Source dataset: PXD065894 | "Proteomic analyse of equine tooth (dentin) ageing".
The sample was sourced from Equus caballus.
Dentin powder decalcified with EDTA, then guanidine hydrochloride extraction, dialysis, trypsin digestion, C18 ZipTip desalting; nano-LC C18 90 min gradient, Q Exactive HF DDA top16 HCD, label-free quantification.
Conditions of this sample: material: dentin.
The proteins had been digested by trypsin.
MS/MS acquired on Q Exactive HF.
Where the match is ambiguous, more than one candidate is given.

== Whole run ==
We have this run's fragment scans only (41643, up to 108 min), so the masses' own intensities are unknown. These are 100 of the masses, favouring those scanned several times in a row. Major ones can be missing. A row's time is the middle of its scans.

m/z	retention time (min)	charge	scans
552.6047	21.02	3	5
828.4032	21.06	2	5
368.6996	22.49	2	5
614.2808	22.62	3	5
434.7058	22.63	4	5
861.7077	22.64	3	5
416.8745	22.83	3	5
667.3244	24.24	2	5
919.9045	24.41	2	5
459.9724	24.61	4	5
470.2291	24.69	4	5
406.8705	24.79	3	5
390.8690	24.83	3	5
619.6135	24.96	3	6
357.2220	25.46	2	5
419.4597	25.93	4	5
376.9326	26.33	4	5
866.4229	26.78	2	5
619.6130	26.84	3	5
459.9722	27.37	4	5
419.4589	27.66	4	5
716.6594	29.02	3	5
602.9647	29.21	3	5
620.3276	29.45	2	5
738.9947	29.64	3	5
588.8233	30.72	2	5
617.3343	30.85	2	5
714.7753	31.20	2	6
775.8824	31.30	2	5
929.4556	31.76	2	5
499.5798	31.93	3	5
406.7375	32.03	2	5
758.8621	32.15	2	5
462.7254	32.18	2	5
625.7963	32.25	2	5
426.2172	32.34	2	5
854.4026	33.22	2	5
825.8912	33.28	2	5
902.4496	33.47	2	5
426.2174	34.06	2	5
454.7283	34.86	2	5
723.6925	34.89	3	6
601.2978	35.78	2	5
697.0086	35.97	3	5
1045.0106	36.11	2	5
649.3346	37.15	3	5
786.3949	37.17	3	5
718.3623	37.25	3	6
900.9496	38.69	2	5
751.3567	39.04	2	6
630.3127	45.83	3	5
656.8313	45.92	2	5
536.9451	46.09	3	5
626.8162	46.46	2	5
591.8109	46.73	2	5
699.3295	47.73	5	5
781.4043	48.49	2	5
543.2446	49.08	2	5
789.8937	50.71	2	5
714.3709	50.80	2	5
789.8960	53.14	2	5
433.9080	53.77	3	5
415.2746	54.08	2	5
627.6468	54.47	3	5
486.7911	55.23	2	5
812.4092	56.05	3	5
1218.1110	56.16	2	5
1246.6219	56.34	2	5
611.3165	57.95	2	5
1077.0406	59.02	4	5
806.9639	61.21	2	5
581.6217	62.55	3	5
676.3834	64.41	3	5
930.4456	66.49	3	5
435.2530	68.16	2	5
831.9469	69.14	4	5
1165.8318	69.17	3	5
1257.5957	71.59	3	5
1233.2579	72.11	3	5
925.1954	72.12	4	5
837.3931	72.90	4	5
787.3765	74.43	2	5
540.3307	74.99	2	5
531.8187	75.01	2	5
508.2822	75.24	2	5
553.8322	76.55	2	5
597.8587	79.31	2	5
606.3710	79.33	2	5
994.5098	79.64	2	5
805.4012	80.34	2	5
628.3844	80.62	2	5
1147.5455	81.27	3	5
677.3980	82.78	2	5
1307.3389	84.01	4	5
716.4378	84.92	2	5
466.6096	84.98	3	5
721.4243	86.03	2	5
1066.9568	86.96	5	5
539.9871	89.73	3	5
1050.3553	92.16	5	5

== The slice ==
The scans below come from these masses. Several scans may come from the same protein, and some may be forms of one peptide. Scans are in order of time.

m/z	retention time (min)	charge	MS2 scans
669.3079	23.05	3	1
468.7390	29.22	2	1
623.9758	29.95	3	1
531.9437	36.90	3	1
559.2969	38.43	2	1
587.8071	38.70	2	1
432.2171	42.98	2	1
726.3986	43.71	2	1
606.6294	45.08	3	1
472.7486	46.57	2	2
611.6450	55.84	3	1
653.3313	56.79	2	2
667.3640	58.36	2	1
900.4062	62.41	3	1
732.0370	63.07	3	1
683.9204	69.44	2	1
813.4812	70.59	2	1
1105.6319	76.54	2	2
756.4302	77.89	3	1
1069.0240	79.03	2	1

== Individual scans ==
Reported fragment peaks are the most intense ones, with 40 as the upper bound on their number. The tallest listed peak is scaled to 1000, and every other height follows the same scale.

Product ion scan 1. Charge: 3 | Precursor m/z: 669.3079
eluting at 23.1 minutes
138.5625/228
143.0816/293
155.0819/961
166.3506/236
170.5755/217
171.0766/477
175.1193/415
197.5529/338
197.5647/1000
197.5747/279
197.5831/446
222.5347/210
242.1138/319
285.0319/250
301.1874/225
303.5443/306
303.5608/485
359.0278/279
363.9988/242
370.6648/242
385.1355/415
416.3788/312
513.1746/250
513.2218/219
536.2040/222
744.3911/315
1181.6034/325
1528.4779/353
Fragment ions: -
Best candidate: none found

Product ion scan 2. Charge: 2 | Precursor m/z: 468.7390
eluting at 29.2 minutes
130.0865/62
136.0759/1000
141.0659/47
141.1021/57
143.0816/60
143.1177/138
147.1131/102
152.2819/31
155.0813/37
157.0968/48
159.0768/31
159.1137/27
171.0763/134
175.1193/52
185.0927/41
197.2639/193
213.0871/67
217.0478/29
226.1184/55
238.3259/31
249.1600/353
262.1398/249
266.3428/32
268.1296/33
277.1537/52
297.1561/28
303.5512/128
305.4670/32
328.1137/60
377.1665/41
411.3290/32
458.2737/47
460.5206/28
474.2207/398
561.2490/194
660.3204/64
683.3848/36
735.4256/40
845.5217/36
Fragment ions:
y_1 +K 147.1131
y_2 +D 262.1398
y_3 +D 377.1665
y_4 +P 474.2207
y_5 +S 561.2490
y_6 +V 660.3204
b_2 +LY 277.1537
y_1-NH3 130.0865
a_2 249.1600
internal SP-CO 157.0968
internal SP 185.0927
internal PD 213.0871
internal PDD 328.1137
imm(Y) 136.0759
Best candidate: LYVSPDDK [confident]
Protein: Phosphate regulating endopeptidase X-linked (PHEX, F6ZQA0)

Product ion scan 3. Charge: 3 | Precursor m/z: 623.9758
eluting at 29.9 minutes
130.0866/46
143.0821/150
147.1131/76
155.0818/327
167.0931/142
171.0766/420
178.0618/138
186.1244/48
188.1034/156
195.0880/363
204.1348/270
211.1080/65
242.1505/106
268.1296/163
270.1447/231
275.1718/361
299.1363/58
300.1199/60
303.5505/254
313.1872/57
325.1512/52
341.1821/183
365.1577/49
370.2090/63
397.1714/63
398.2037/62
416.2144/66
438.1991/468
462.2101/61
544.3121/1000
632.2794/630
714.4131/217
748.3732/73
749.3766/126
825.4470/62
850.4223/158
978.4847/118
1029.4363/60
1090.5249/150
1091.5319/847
Fragment ions:
y_1 +K 147.1131
y_2 +G 204.1348
y_3 +A 275.1718
y_6 +P(ox)GV 544.3121
y_8 +GL 714.4131
b_2 +GH 195.0880
b_4 +P(ox)G 365.1577
b_5 +P 462.2101
b_7 +P(ox)G 632.2794
y_1-NH3 130.0866
y_2-H2O 186.1244
y_9-NH3 825.4470
a_2 167.0931
internal P(ox)G-CO 143.0821
internal GP 155.0818
internal P(ox)G 171.0766
internal PP(ox) 211.1080
internal P(ox)GP 268.1296
internal P(ox)GV 270.1447
internal P(ox)GE 300.1199
internal GPP(ox)G 325.1512
internal GLP(ox)G 341.1821
internal PP(ox)GE 397.1714
internal P(ox)GVAG 398.2037
internal P(ox)GPP(ox)G 438.1991
Best candidate: GHP(ox)GPP(ox)GPP(ox)GEQGLP(ox)GVAGK [unlikely]
Protein: Collagen type V alpha 1 chain (COL5A1, A0A5F5PRZ7), if the peptide is right

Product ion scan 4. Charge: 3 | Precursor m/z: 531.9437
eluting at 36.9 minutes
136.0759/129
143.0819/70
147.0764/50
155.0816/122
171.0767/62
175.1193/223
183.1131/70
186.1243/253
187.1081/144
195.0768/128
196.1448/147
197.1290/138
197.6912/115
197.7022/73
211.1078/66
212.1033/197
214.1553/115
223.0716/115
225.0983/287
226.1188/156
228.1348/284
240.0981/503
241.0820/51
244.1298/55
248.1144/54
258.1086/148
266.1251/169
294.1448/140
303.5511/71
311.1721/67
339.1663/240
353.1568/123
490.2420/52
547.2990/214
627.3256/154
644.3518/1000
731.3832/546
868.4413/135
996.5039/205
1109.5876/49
Fragment ions:
y_1 +R 175.1193
y_4 +PQF 547.2990
y_5 +P 644.3518
y_6 +S 731.3832
y_7 +H 868.4413
y_9 +GA 996.5039
y_10 +I 1109.5876
b_2 +EQ 258.1086
y_5-NH3 627.3256
y_9-NH3^2 490.2420
b_2-H2O 240.0981
b_2-NH3 241.0820
b_3-H2O 339.1663
internal HS 225.0983
internal PQ 226.1188
internal QV 228.1348
internal GAH 266.1251
internal GAHS 353.1568
Best candidate: EQVQIGAHSPPQFR [confident]
Protein: Phosphate regulating endopeptidase X-linked (PHEX, F6ZQA0)

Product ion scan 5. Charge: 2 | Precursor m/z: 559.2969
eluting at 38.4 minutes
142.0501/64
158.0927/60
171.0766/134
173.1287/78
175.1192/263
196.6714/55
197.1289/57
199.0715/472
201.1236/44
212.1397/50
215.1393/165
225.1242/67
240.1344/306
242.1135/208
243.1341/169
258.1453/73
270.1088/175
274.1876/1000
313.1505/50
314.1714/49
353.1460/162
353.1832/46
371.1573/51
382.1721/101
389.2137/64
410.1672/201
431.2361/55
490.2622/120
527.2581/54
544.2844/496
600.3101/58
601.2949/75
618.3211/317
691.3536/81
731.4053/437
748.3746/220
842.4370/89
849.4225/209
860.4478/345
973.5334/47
Fragment ions:
y_1 +R 175.1192
y_2 +V 274.1876
y_3 +D 389.2137
y_4 +T 490.2622
y_5 +Q 618.3211
y_6 +L 731.4053
y_7 +E 860.4478
y_8 +L 973.5334
b_3 +GSL 258.1453
y_1-NH3 158.0927
y_5-H2O 600.3101
y_5-NH3 601.2949
y_7-H2O 842.4370
b_3-H2O 240.1344
internal SL-CO 173.1287
internal SL 201.1236
internal LE-CO 215.1393
internal LE-H2O 225.1242
internal LE 243.1341
Best candidate: GSLELQTDVR [confident]
Protein: BPI fold containing family A member 2 (BPIFA2, F7DU87)

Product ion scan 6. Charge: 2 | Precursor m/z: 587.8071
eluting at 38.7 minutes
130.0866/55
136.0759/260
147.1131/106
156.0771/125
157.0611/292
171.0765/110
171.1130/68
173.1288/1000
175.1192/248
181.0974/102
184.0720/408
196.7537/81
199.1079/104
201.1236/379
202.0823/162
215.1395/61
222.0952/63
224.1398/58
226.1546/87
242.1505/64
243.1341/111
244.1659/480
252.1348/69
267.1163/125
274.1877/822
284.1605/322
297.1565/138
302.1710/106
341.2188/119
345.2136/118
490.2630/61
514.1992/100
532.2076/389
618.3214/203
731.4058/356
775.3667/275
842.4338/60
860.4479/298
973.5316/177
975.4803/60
Compared with scan 5, this peptide measures about 57.02 Da heavier. Shared peaks include scan 5's y_1, y_2, y_4, y_5, y_6, y_7 and y_8.
Fragment ions:
y_1 +R 175.1192
y_2 +V 274.1877
y_4 +TD 490.2630
y_5 +Q 618.3214
y_6 +L 731.4058
y_7 +E 860.4479
y_8 +L 973.5316
b_2 +(cam)-GS 202.0823
y_7-H2O 842.4338
b_2-H2O 184.0720
b_3-H2O 297.1565
Best candidate: (cam)-GSLELQTDVR [likely]
Protein: BPI fold containing family A member 2 (BPIFA2, F7DU87), if the peptide is right

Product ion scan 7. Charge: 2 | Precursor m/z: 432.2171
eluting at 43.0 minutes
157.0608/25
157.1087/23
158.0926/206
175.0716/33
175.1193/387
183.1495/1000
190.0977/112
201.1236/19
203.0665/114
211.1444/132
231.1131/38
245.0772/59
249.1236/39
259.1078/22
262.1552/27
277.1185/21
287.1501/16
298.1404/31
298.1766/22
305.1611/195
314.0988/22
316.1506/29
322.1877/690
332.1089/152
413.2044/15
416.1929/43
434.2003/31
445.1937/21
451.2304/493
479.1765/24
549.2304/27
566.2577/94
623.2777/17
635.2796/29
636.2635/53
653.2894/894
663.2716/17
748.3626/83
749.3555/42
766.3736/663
Fragment ions:
y_1 +R 175.1193
y_2 +F 322.1877
y_3 +E 451.2304
y_4 +D 566.2577
y_5 +S 653.2894
y_6 +L 766.3736
b_2 +PL 211.1444
b_3 +S 298.1766
b_4 +D 413.2044
y_1-H2O 157.1087
y_1-NH3 158.0926
y_2-NH3 305.1611
y_3-NH3 434.2003
y_4-NH3 549.2304
y_5-H2O 635.2796
y_5-NH3 636.2635
y_6-H2O 748.3626
a_2 183.1495
internal SD-CO 175.0716
internal LS 201.1236
internal SD 203.0665
internal DE 245.0772
internal EF-CO 249.1236
internal EF-H2O 259.1078
internal EF 277.1185
internal LSD-H2O 298.1404
internal SDE-H2O 314.0988
internal LSD 316.1506
internal SDE 332.1089
internal LSDE 445.1937
internal SDEF 479.1765
Best candidate: PLSDEFR [confident]
Protein: Apolipoprotein A-I (APOA1, A0A3Q2KK07)

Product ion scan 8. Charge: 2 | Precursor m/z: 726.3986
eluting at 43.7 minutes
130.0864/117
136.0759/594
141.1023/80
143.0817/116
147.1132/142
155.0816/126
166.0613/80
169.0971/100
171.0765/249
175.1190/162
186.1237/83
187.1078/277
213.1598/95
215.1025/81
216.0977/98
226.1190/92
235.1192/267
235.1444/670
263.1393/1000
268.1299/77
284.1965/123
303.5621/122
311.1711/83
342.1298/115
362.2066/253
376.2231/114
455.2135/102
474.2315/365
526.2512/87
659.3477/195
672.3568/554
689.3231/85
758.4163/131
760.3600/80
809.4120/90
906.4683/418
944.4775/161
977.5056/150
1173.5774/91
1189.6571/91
Fragment ions:
y_1 +K 147.1132
y_6 672.3568
y_7 +H 809.4120
y_8 +P 906.4683
y_9 +A 977.5056
y_11 +VL 1189.6571
b_2 +VY 263.1393
b_3 +V 362.2066
y_1-NH3 130.0864
a_2 235.1444
internal AP-CO 141.1023
internal AP 169.0971
internal VL 213.1598
internal PH 235.1192
internal VLA 284.1965
internal PDE 342.1298
internal YVL 376.2231
internal PDEL 455.2135
internal PDELA 526.2512
internal PHPDEL 689.3231
imm(Y) 136.0759
Best candidate: VYVLAPHPDELAK [confident]
Protein: Immunoglobulin heavy constant mu (IGHM, H9GZQ9)

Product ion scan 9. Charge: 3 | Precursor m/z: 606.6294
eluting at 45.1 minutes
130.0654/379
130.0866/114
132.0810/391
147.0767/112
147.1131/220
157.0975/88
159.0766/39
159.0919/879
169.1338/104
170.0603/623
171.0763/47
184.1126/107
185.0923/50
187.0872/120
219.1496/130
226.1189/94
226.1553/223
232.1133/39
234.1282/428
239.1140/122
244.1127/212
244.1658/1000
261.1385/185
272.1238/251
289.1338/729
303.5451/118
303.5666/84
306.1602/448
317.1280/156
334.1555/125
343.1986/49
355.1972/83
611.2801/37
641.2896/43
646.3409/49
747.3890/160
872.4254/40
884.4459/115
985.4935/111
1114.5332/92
Fragment ions:
y_1 +K 147.1131
y_2 +P 244.1658
y_6 646.3409
y_7 +T 747.3890
y_8 +H 884.4459
y_9 +T 985.4935
y_10 +E 1114.5332
b_2 +WF 334.1555
y_1-NH3 130.0866
y_2-H2O 226.1553
y_3-H2O 355.1972
a_2 306.1602
internal GV 157.0975
internal TH 239.1140
internal VDG 272.1238
imm(W) 159.0919
Best candidate: WFVDGVETHTATTEPK [confident]
Protein: Immunoglobulin heavy constant mu (IGHM, H9GZQ9)

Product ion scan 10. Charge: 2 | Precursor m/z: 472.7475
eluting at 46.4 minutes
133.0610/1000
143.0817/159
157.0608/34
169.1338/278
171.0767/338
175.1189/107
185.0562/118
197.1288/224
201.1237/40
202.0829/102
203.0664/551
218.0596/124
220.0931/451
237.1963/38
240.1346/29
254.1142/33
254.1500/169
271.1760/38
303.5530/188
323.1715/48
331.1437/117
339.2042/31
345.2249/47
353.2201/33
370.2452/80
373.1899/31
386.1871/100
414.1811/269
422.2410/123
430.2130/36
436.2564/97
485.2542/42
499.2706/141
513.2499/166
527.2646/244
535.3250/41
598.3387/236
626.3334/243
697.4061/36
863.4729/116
Fragment ions:
y_1 +N 133.0610
y_2 +S 220.0931
b_2 +VP 197.1288
b_4 +VG 353.2201
b_5 +C(cam) 513.2499
b_6 +L 626.3334
y_2-H2O 202.0829
y_2-NH3 203.0664
a_2 169.1338
a_5 485.2542
a_6 598.3387
internal GC(cam) 218.0596
internal PVG 254.1500
internal GC(cam)L 331.1437
internal C(cam)LV 373.1899
internal PVGC(cam) 414.1811
internal VGC(cam)L 430.2130
internal PVGC(cam)L 527.2646
Best candidate: VPVGC(cam)LVSN [confident]
Protein: Immunoglobulin heavy constant mu (IGHM, H9GZQ9)

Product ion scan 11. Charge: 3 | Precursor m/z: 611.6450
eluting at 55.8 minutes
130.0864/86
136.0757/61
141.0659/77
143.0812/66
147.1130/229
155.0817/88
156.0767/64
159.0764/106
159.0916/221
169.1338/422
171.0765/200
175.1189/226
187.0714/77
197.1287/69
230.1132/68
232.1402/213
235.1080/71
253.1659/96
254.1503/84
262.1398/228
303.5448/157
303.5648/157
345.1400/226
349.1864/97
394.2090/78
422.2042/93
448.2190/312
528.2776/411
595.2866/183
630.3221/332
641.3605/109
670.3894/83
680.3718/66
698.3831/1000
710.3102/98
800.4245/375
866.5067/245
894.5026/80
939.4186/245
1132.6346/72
Fragment ions:
y_1 +K 147.1130
y_2 +D 262.1398
y_3 +W 448.2190
y_4 +F 595.2866
y_5 +D 710.3102
y_7 +TQ 939.4186
b_4 528.2776
b_5 +L 641.3605
b_6 +G 698.3831
b_8 +PV 894.5026
y_1-NH3 130.0864
b_2-NH3 253.1659
b_6-H2O 680.3718
a_6 670.3894
a_8 866.5067
internal GP 155.0817
internal PV-CO 169.1338
internal PV 197.1287
internal TQ 230.1132
internal GPV 254.1503
internal TQD 345.1400
imm(W) 159.0916
Best candidate: LREQ(deam)LGPVTQDFWDK [probable]
Protein: Apolipoprotein A-I (APOA1, A0A9L0RR06)

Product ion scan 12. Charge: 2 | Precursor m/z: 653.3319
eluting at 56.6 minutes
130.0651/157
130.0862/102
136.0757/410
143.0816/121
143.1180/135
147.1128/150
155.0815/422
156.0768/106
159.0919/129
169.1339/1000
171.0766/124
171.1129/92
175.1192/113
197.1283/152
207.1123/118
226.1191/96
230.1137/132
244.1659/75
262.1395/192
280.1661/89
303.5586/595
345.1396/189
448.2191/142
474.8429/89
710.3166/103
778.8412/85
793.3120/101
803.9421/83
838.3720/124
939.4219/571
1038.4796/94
Relative to scan 11, the neutral mass is about 527.26 Da lighter. The peaks in common include that scan's y_1, y_2, y_3, y_5 and y_7. Shifted by that mass: that scan's b_6 to 171.1129 (b_2 here).
Fragment ions:
y_1 +K 147.1128
y_2 +D 262.1395
y_3 +W 448.2191
y_5 +DF 710.3166
y_6 +Q 838.3720
y_7 +T 939.4219
y_8 +V 1038.4796
b_2 +LG 171.1129
y_1-NH3 130.0862
a_2 143.1180
internal TQD 345.1396
imm(W) 159.0919
Best candidate: LGPVTQDFWDK [confident]
Protein: Apolipoprotein A-I (APOA1, A0A9L0RR06)

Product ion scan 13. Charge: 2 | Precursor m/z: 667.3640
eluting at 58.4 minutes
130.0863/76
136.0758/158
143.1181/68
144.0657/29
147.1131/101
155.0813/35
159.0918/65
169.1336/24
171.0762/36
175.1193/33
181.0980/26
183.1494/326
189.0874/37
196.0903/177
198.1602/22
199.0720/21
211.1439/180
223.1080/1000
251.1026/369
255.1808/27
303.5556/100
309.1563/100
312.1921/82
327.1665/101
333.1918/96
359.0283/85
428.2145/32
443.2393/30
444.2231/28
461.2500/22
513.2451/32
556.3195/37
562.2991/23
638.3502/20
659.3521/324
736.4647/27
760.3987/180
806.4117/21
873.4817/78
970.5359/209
Fragment ions:
y_1 +K 147.1131
y_2 +W 333.1918
y_3 +Q 461.2500
y_4 +T 562.2991
y_5 +P 659.3521
y_6 +T 760.3987
y_8 +PL 970.5359
b_2 +SY 251.1026
y_1-NH3 130.0863
y_3-H2O 443.2393
y_3-NH3 444.2231
a_2 223.1080
internal LP-CO 183.1494
internal LP 211.1439
internal PTQ-H2O 309.1563
internal PLT 312.1921
internal PTQ 327.1665
internal TPTQ 428.2145
internal PTQW 513.2451
internal PLTPTQ 638.3502
imm(Y) 136.0758
imm(W) 159.0918
Best candidate: SYLPLTPTQWK [confident]
Protein: Immmunoglobulin lambda light chain variable region (IGL, A0A0A1E487)

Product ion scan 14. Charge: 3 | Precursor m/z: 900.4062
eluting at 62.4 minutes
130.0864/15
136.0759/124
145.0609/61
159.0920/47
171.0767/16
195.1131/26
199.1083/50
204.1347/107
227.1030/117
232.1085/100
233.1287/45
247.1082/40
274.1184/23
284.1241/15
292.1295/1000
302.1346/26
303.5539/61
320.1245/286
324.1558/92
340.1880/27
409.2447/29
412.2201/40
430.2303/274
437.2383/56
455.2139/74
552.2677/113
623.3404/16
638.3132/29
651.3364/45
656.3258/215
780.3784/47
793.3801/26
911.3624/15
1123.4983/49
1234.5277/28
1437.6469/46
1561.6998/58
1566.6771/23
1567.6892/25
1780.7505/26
Fragment ions:
y_2 +GK 204.1347
y_4 +PE 430.2303
y_6 +PE 656.3258
y_7 +H 793.3801
y_10 +SNE 1123.4983
y_12 +WQ 1437.6469
y_13 +E 1566.6771
y_15 +DV 1780.7505
b_2 +(cam)-DF 320.1245
y_1-NH3 130.0864
y_4-H2O 412.2201
y_6-H2O 638.3132
y_11-NH3 1234.5277
a_1 145.0609
a_2 292.1295
internal PP 195.1131
internal PE-CO 199.1083
internal PE 227.1030
internal PEG 284.1241
internal PPE 324.1558
internal PEI 340.1880
internal PPEI 437.2383
internal PEID 455.2139
internal PPEID 552.2677
internal PPEIDV 651.3364
imm(Y) 136.0759
imm(W) 159.0920
y_13 iso1 1567.6892
Best candidate: (cam)-DFYPPEIDVEWQSNEHPEPEGK [unlikely]
Protein: Immunoglobulin heavy constant mu (IGHM, H9GZQ9), if the peptide is right

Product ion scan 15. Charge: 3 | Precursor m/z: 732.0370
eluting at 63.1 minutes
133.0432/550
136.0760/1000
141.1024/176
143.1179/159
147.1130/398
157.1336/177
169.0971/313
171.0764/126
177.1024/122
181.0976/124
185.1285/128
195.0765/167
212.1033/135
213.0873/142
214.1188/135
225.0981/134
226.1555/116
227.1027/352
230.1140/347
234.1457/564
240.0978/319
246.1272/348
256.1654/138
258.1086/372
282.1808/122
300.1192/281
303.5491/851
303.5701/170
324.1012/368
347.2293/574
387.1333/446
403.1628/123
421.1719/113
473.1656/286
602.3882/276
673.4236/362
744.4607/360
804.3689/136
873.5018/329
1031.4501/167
Fragment ions:
y_1 +K 147.1130
y_2 +S 234.1457
y_3 +L 347.2293
y_6 +AAI 602.3882
y_7 +A 673.4236
y_8 +A 744.4607
y_9 +E 873.5018
b_2 +QE 258.1086
b_3 +Y 421.1719
b_2-H2O 240.0978
b_3-H2O 403.1628
b_6-H2O 804.3689
b_8-NH3 1031.4501
a_2 230.1140
internal AI-CO 157.1336
internal AI 185.1285
internal AAA 214.1188
internal KP 226.1555
internal PE 227.1027
internal AAI 256.1654
internal YC(cam) 324.1012
internal PEC(cam) 387.1333
imm(C(cam)) 133.0432
imm(Y) 136.0760
Best candidate: QEYC(cam)LKPEC(cam)IEAAAAILSK [confident]
Protein: Phosphate regulating endopeptidase X-linked (PHEX, F6ZQA0)

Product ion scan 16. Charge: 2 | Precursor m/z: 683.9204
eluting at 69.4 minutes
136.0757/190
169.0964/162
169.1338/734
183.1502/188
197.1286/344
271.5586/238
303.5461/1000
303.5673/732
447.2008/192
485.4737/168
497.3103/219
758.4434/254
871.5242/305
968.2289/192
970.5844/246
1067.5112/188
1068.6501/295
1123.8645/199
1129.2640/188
Fragment ions:
y_7 758.4434
y_8 +I 871.5242
y_9 +V 970.5844
b_2-H2O 169.0964
Best candidate: VSLPVIGQVVDLK [probable]
Protein: BPI fold containing family A member 2 (BPIFA2, F7DU87)

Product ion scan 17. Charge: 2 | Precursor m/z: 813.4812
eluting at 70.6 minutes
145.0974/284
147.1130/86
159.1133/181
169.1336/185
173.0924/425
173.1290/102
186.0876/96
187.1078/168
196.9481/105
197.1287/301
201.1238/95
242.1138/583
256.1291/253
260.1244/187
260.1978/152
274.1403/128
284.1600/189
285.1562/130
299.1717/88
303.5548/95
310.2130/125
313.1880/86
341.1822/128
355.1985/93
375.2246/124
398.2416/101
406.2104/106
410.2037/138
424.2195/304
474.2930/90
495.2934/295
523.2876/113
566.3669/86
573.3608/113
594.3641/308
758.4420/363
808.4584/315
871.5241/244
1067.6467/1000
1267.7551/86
Fragment ions:
y_1 +K 147.1130
y_2 +L 260.1978
y_3 +D 375.2246
y_4 +V 474.2930
y_5 +V 573.3608
y_7 +GQ 758.4420
y_8 +I 871.5241
y_10 +PV 1067.6467
y_12 +SL 1267.7551
b_2 +TA 173.0924
b_3 +S 260.1244
b_3-H2O 242.1138
b_4-H2O 341.1822
a_2 145.0974
internal SV-CO 159.1133
internal PV-CO 169.1336
internal SL-CO 173.1290
internal GQ 186.0876
internal SV 187.1078
internal PV 197.1287
internal SL 201.1238
internal SVS-H2O 256.1291
internal SVS 274.1403
internal GQV 285.1562
internal IGQ 299.1717
internal LPV 310.2130
internal VIGQ 398.2416
internal PVIGQ 495.2934
internal PVIGQV 594.3641
Best candidate: TASVSLPVIGQVVDLK [confident]
Protein: BPI fold containing family A member 2 (BPIFA2, F7DU87)

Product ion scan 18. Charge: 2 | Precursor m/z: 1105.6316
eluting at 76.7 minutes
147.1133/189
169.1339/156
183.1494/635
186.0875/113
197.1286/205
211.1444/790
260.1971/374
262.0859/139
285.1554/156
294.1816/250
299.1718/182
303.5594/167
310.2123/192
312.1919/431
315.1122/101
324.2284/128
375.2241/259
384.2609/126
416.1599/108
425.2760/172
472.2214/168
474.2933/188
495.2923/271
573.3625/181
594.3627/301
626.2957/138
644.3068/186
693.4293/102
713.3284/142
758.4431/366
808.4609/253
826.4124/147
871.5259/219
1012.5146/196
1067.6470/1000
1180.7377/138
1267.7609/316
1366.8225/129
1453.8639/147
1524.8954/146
Relative to scan 17, this peptide measures about 584.30 Da heavier. The peaks in common include scan 17's y_2, y_3, y_4, y_5, y_7, y_8, y_10 and y_12.
Fragment ions:
y_1 +K 147.1133
y_2 +L 260.1971
y_3 +D 375.2241
y_4 +V 474.2933
y_5 +V 573.3625
y_7 +GQ 758.4431
y_8 +I 871.5259
y_10 +PV 1067.6470
y_11 +L 1180.7377
y_12 +S 1267.7609
y_13 +V 1366.8225
y_14 +S 1453.8639
y_15 +A 1524.8954
b_2 +IP 211.1444
b_3 +I 324.2284
b_4 +T 425.2760
b_8-H2O 826.4124
b_10-H2O 1012.5146
a_2 183.1494
internal PV-CO 169.1339
internal GQ 186.0875
internal PV 197.1286
internal TC(cam) 262.0859
internal GQV 285.1554
internal PIT-H2O 294.1816
internal IGQ 299.1718
internal LPV 310.2123
internal PIT 312.1919
internal PITC(cam) 472.2214
internal PVIGQ 495.2923
internal PVIGQV 594.3627
internal PITC(cam)TA 644.3068
Best candidate: IPITC(cam)TASVSLPVIGQVVDLK [confident]
Protein: BPI fold containing family A member 2 (BPIFA2, F7DU87)

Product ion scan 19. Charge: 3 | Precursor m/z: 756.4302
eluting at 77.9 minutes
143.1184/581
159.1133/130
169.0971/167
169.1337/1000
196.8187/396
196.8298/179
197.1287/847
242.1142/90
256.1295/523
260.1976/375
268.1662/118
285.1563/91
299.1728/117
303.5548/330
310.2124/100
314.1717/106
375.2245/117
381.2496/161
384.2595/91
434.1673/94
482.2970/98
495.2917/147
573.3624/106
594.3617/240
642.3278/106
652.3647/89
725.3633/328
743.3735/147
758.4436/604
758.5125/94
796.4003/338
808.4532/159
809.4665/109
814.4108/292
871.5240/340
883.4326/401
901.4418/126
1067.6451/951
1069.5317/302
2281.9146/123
Relative to scan 18, this peptide measures about 57.02 Da heavier. Recurring here: that scan's y_2, y_3, y_5, y_7, y_8 and y_10. Moved by the same mass: that scan's b_2 to 268.1662, b_3 to 381.2496, b_4 to 482.2970.
Fragment ions:
y_2 +LK 260.1976
y_3 +D 375.2245
y_5 +VV 573.3624
y_7 +GQ 758.4436
y_8 +I 871.5240
y_10 +PV 1067.6451
b_2 +(cam)-IP 268.1662
b_3 +I 381.2496
b_4 +T 482.2970
b_5 +C(cam) 642.3278
b_6 +T 743.3735
b_7 +A 814.4108
b_8 +S 901.4418
b_6-H2O 725.3633
b_7-H2O 796.4003
b_8-H2O 883.4326
b_10-H2O 1069.5317
a_1 143.1184
internal PV-CO 169.1337
internal PV 197.1287
internal GQV 285.1563
internal IGQ 299.1728
internal LPV 310.2124
internal VVD 314.1717
internal TC(cam)TA 434.1673
internal PVIGQ 495.2917
internal PVIGQV 594.3617
Best candidate: (cam)-IPITC(cam)TASVSLPVIGQVVDLK [likely]
Protein: BPI fold containing family A member 2 (BPIFA2, F7DU87), if the peptide is right

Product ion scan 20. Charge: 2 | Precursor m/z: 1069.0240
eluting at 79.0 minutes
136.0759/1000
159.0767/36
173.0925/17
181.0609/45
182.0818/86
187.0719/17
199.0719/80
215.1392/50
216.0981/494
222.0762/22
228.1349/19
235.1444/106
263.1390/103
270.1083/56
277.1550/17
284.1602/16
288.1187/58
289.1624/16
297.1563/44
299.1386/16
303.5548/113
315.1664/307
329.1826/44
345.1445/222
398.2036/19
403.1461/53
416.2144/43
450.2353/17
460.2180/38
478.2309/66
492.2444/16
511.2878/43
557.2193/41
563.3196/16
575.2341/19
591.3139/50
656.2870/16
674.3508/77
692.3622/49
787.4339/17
Fragment ions:
y_1 +Y 182.0818
y_2 +Y 345.1445
b_2 +SQ 216.0981
b_3 +V 315.1664
b_4 +Y 478.2309
b_5 +L 591.3139
b_6 +T 692.3622
b_2-NH3 199.0719
b_3-H2O 297.1563
b_4-H2O 460.2180
b_6-H2O 674.3508
b_7-H2O 787.4339
a_4 450.2353
a_5 563.3196
internal TG 159.0767
internal TA 173.0925
internal GE 187.0719
internal LT 215.1392
internal QV 228.1349
internal VY-CO 235.1444
internal VY 263.1390
internal TGE-H2O 270.1083
internal YL 277.1550
internal TGE 288.1187
internal TLN 329.1826
internal TGED 403.1461
internal TLNS 416.2144
imm(Y) 136.0759
Best candidate: SQVYLTLNSLTGEDTAVYY [probable]
Protein: Immunoglobulin heavy constant mu (IGHM, H9GZQ9)

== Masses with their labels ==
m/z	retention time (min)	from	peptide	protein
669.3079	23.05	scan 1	unassigned	-
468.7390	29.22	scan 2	LYVSPDDK	PHEX
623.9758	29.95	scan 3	GHP(ox)GPP(ox)GPP(ox)GEQGLP(ox)GVAGK (only a guess)	COL5A1, if the peptide is right
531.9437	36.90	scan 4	EQVQIGAHSPPQFR	PHEX
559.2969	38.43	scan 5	GSLELQTDVR	BPIFA2
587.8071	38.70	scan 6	(cam)-GSLELQTDVR (uncertain)	BPIFA2, if the peptide is right
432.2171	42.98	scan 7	PLSDEFR	APOA1
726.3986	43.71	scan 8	VYVLAPHPDELAK	IGHM
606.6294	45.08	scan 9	WFVDGVETHTATTEPK	IGHM
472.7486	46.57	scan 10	VPVGC(cam)LVSN	IGHM
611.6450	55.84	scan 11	LREQ(deam)LGPVTQDFWDK	APOA1
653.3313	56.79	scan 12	LGPVTQDFWDK	APOA1
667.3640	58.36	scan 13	SYLPLTPTQWK	IGL
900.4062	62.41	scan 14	(cam)-DFYPPEIDVEWQSNEHPEPEGK (only a guess)	IGHM, if the peptide is right
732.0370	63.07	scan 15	QEYC(cam)LKPEC(cam)IEAAAAILSK	PHEX
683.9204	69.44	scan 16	VSLPVIGQVVDLK	BPIFA2
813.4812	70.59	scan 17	TASVSLPVIGQVVDLK	BPIFA2
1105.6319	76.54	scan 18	IPITC(cam)TASVSLPVIGQVVDLK	BPIFA2
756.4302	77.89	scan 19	(cam)-IPITC(cam)TASVSLPVIGQVVDLK (uncertain)	BPIFA2, if the peptide is right
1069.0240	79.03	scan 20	SQVYLTLNSLTGEDTAVYY	IGHM

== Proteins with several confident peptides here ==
- Scans 2, 4 and 15: 3 peptides of Phosphate regulating endopeptidase X-linked (PHEX, F6ZQA0). These scans cover residues 51-69, 206-213 and 703-716 of its 749 residues.
- Scans 5, 16, 17 and 18: 4 peptides of BPI fold containing family A member 2 (BPIFA2, F7DU87). These scans cover residues 127-157 of its 249 residues. Scans 6 and 19 may belong here too.
- Scans 8, 9, 10 and 20: 4 peptides of Immunoglobulin heavy constant mu (IGHM, H9GZQ9). These scans cover residues 95-113, 152-160, 284-299 and 355-367 of its 525 residues. Scan 14 may belong here too.
- Scans 11 and 12: 2 peptides of Apolipoprotein A-I (APOA1, A0A9L0RR06). These scans cover residues 83-97 of its 251 residues.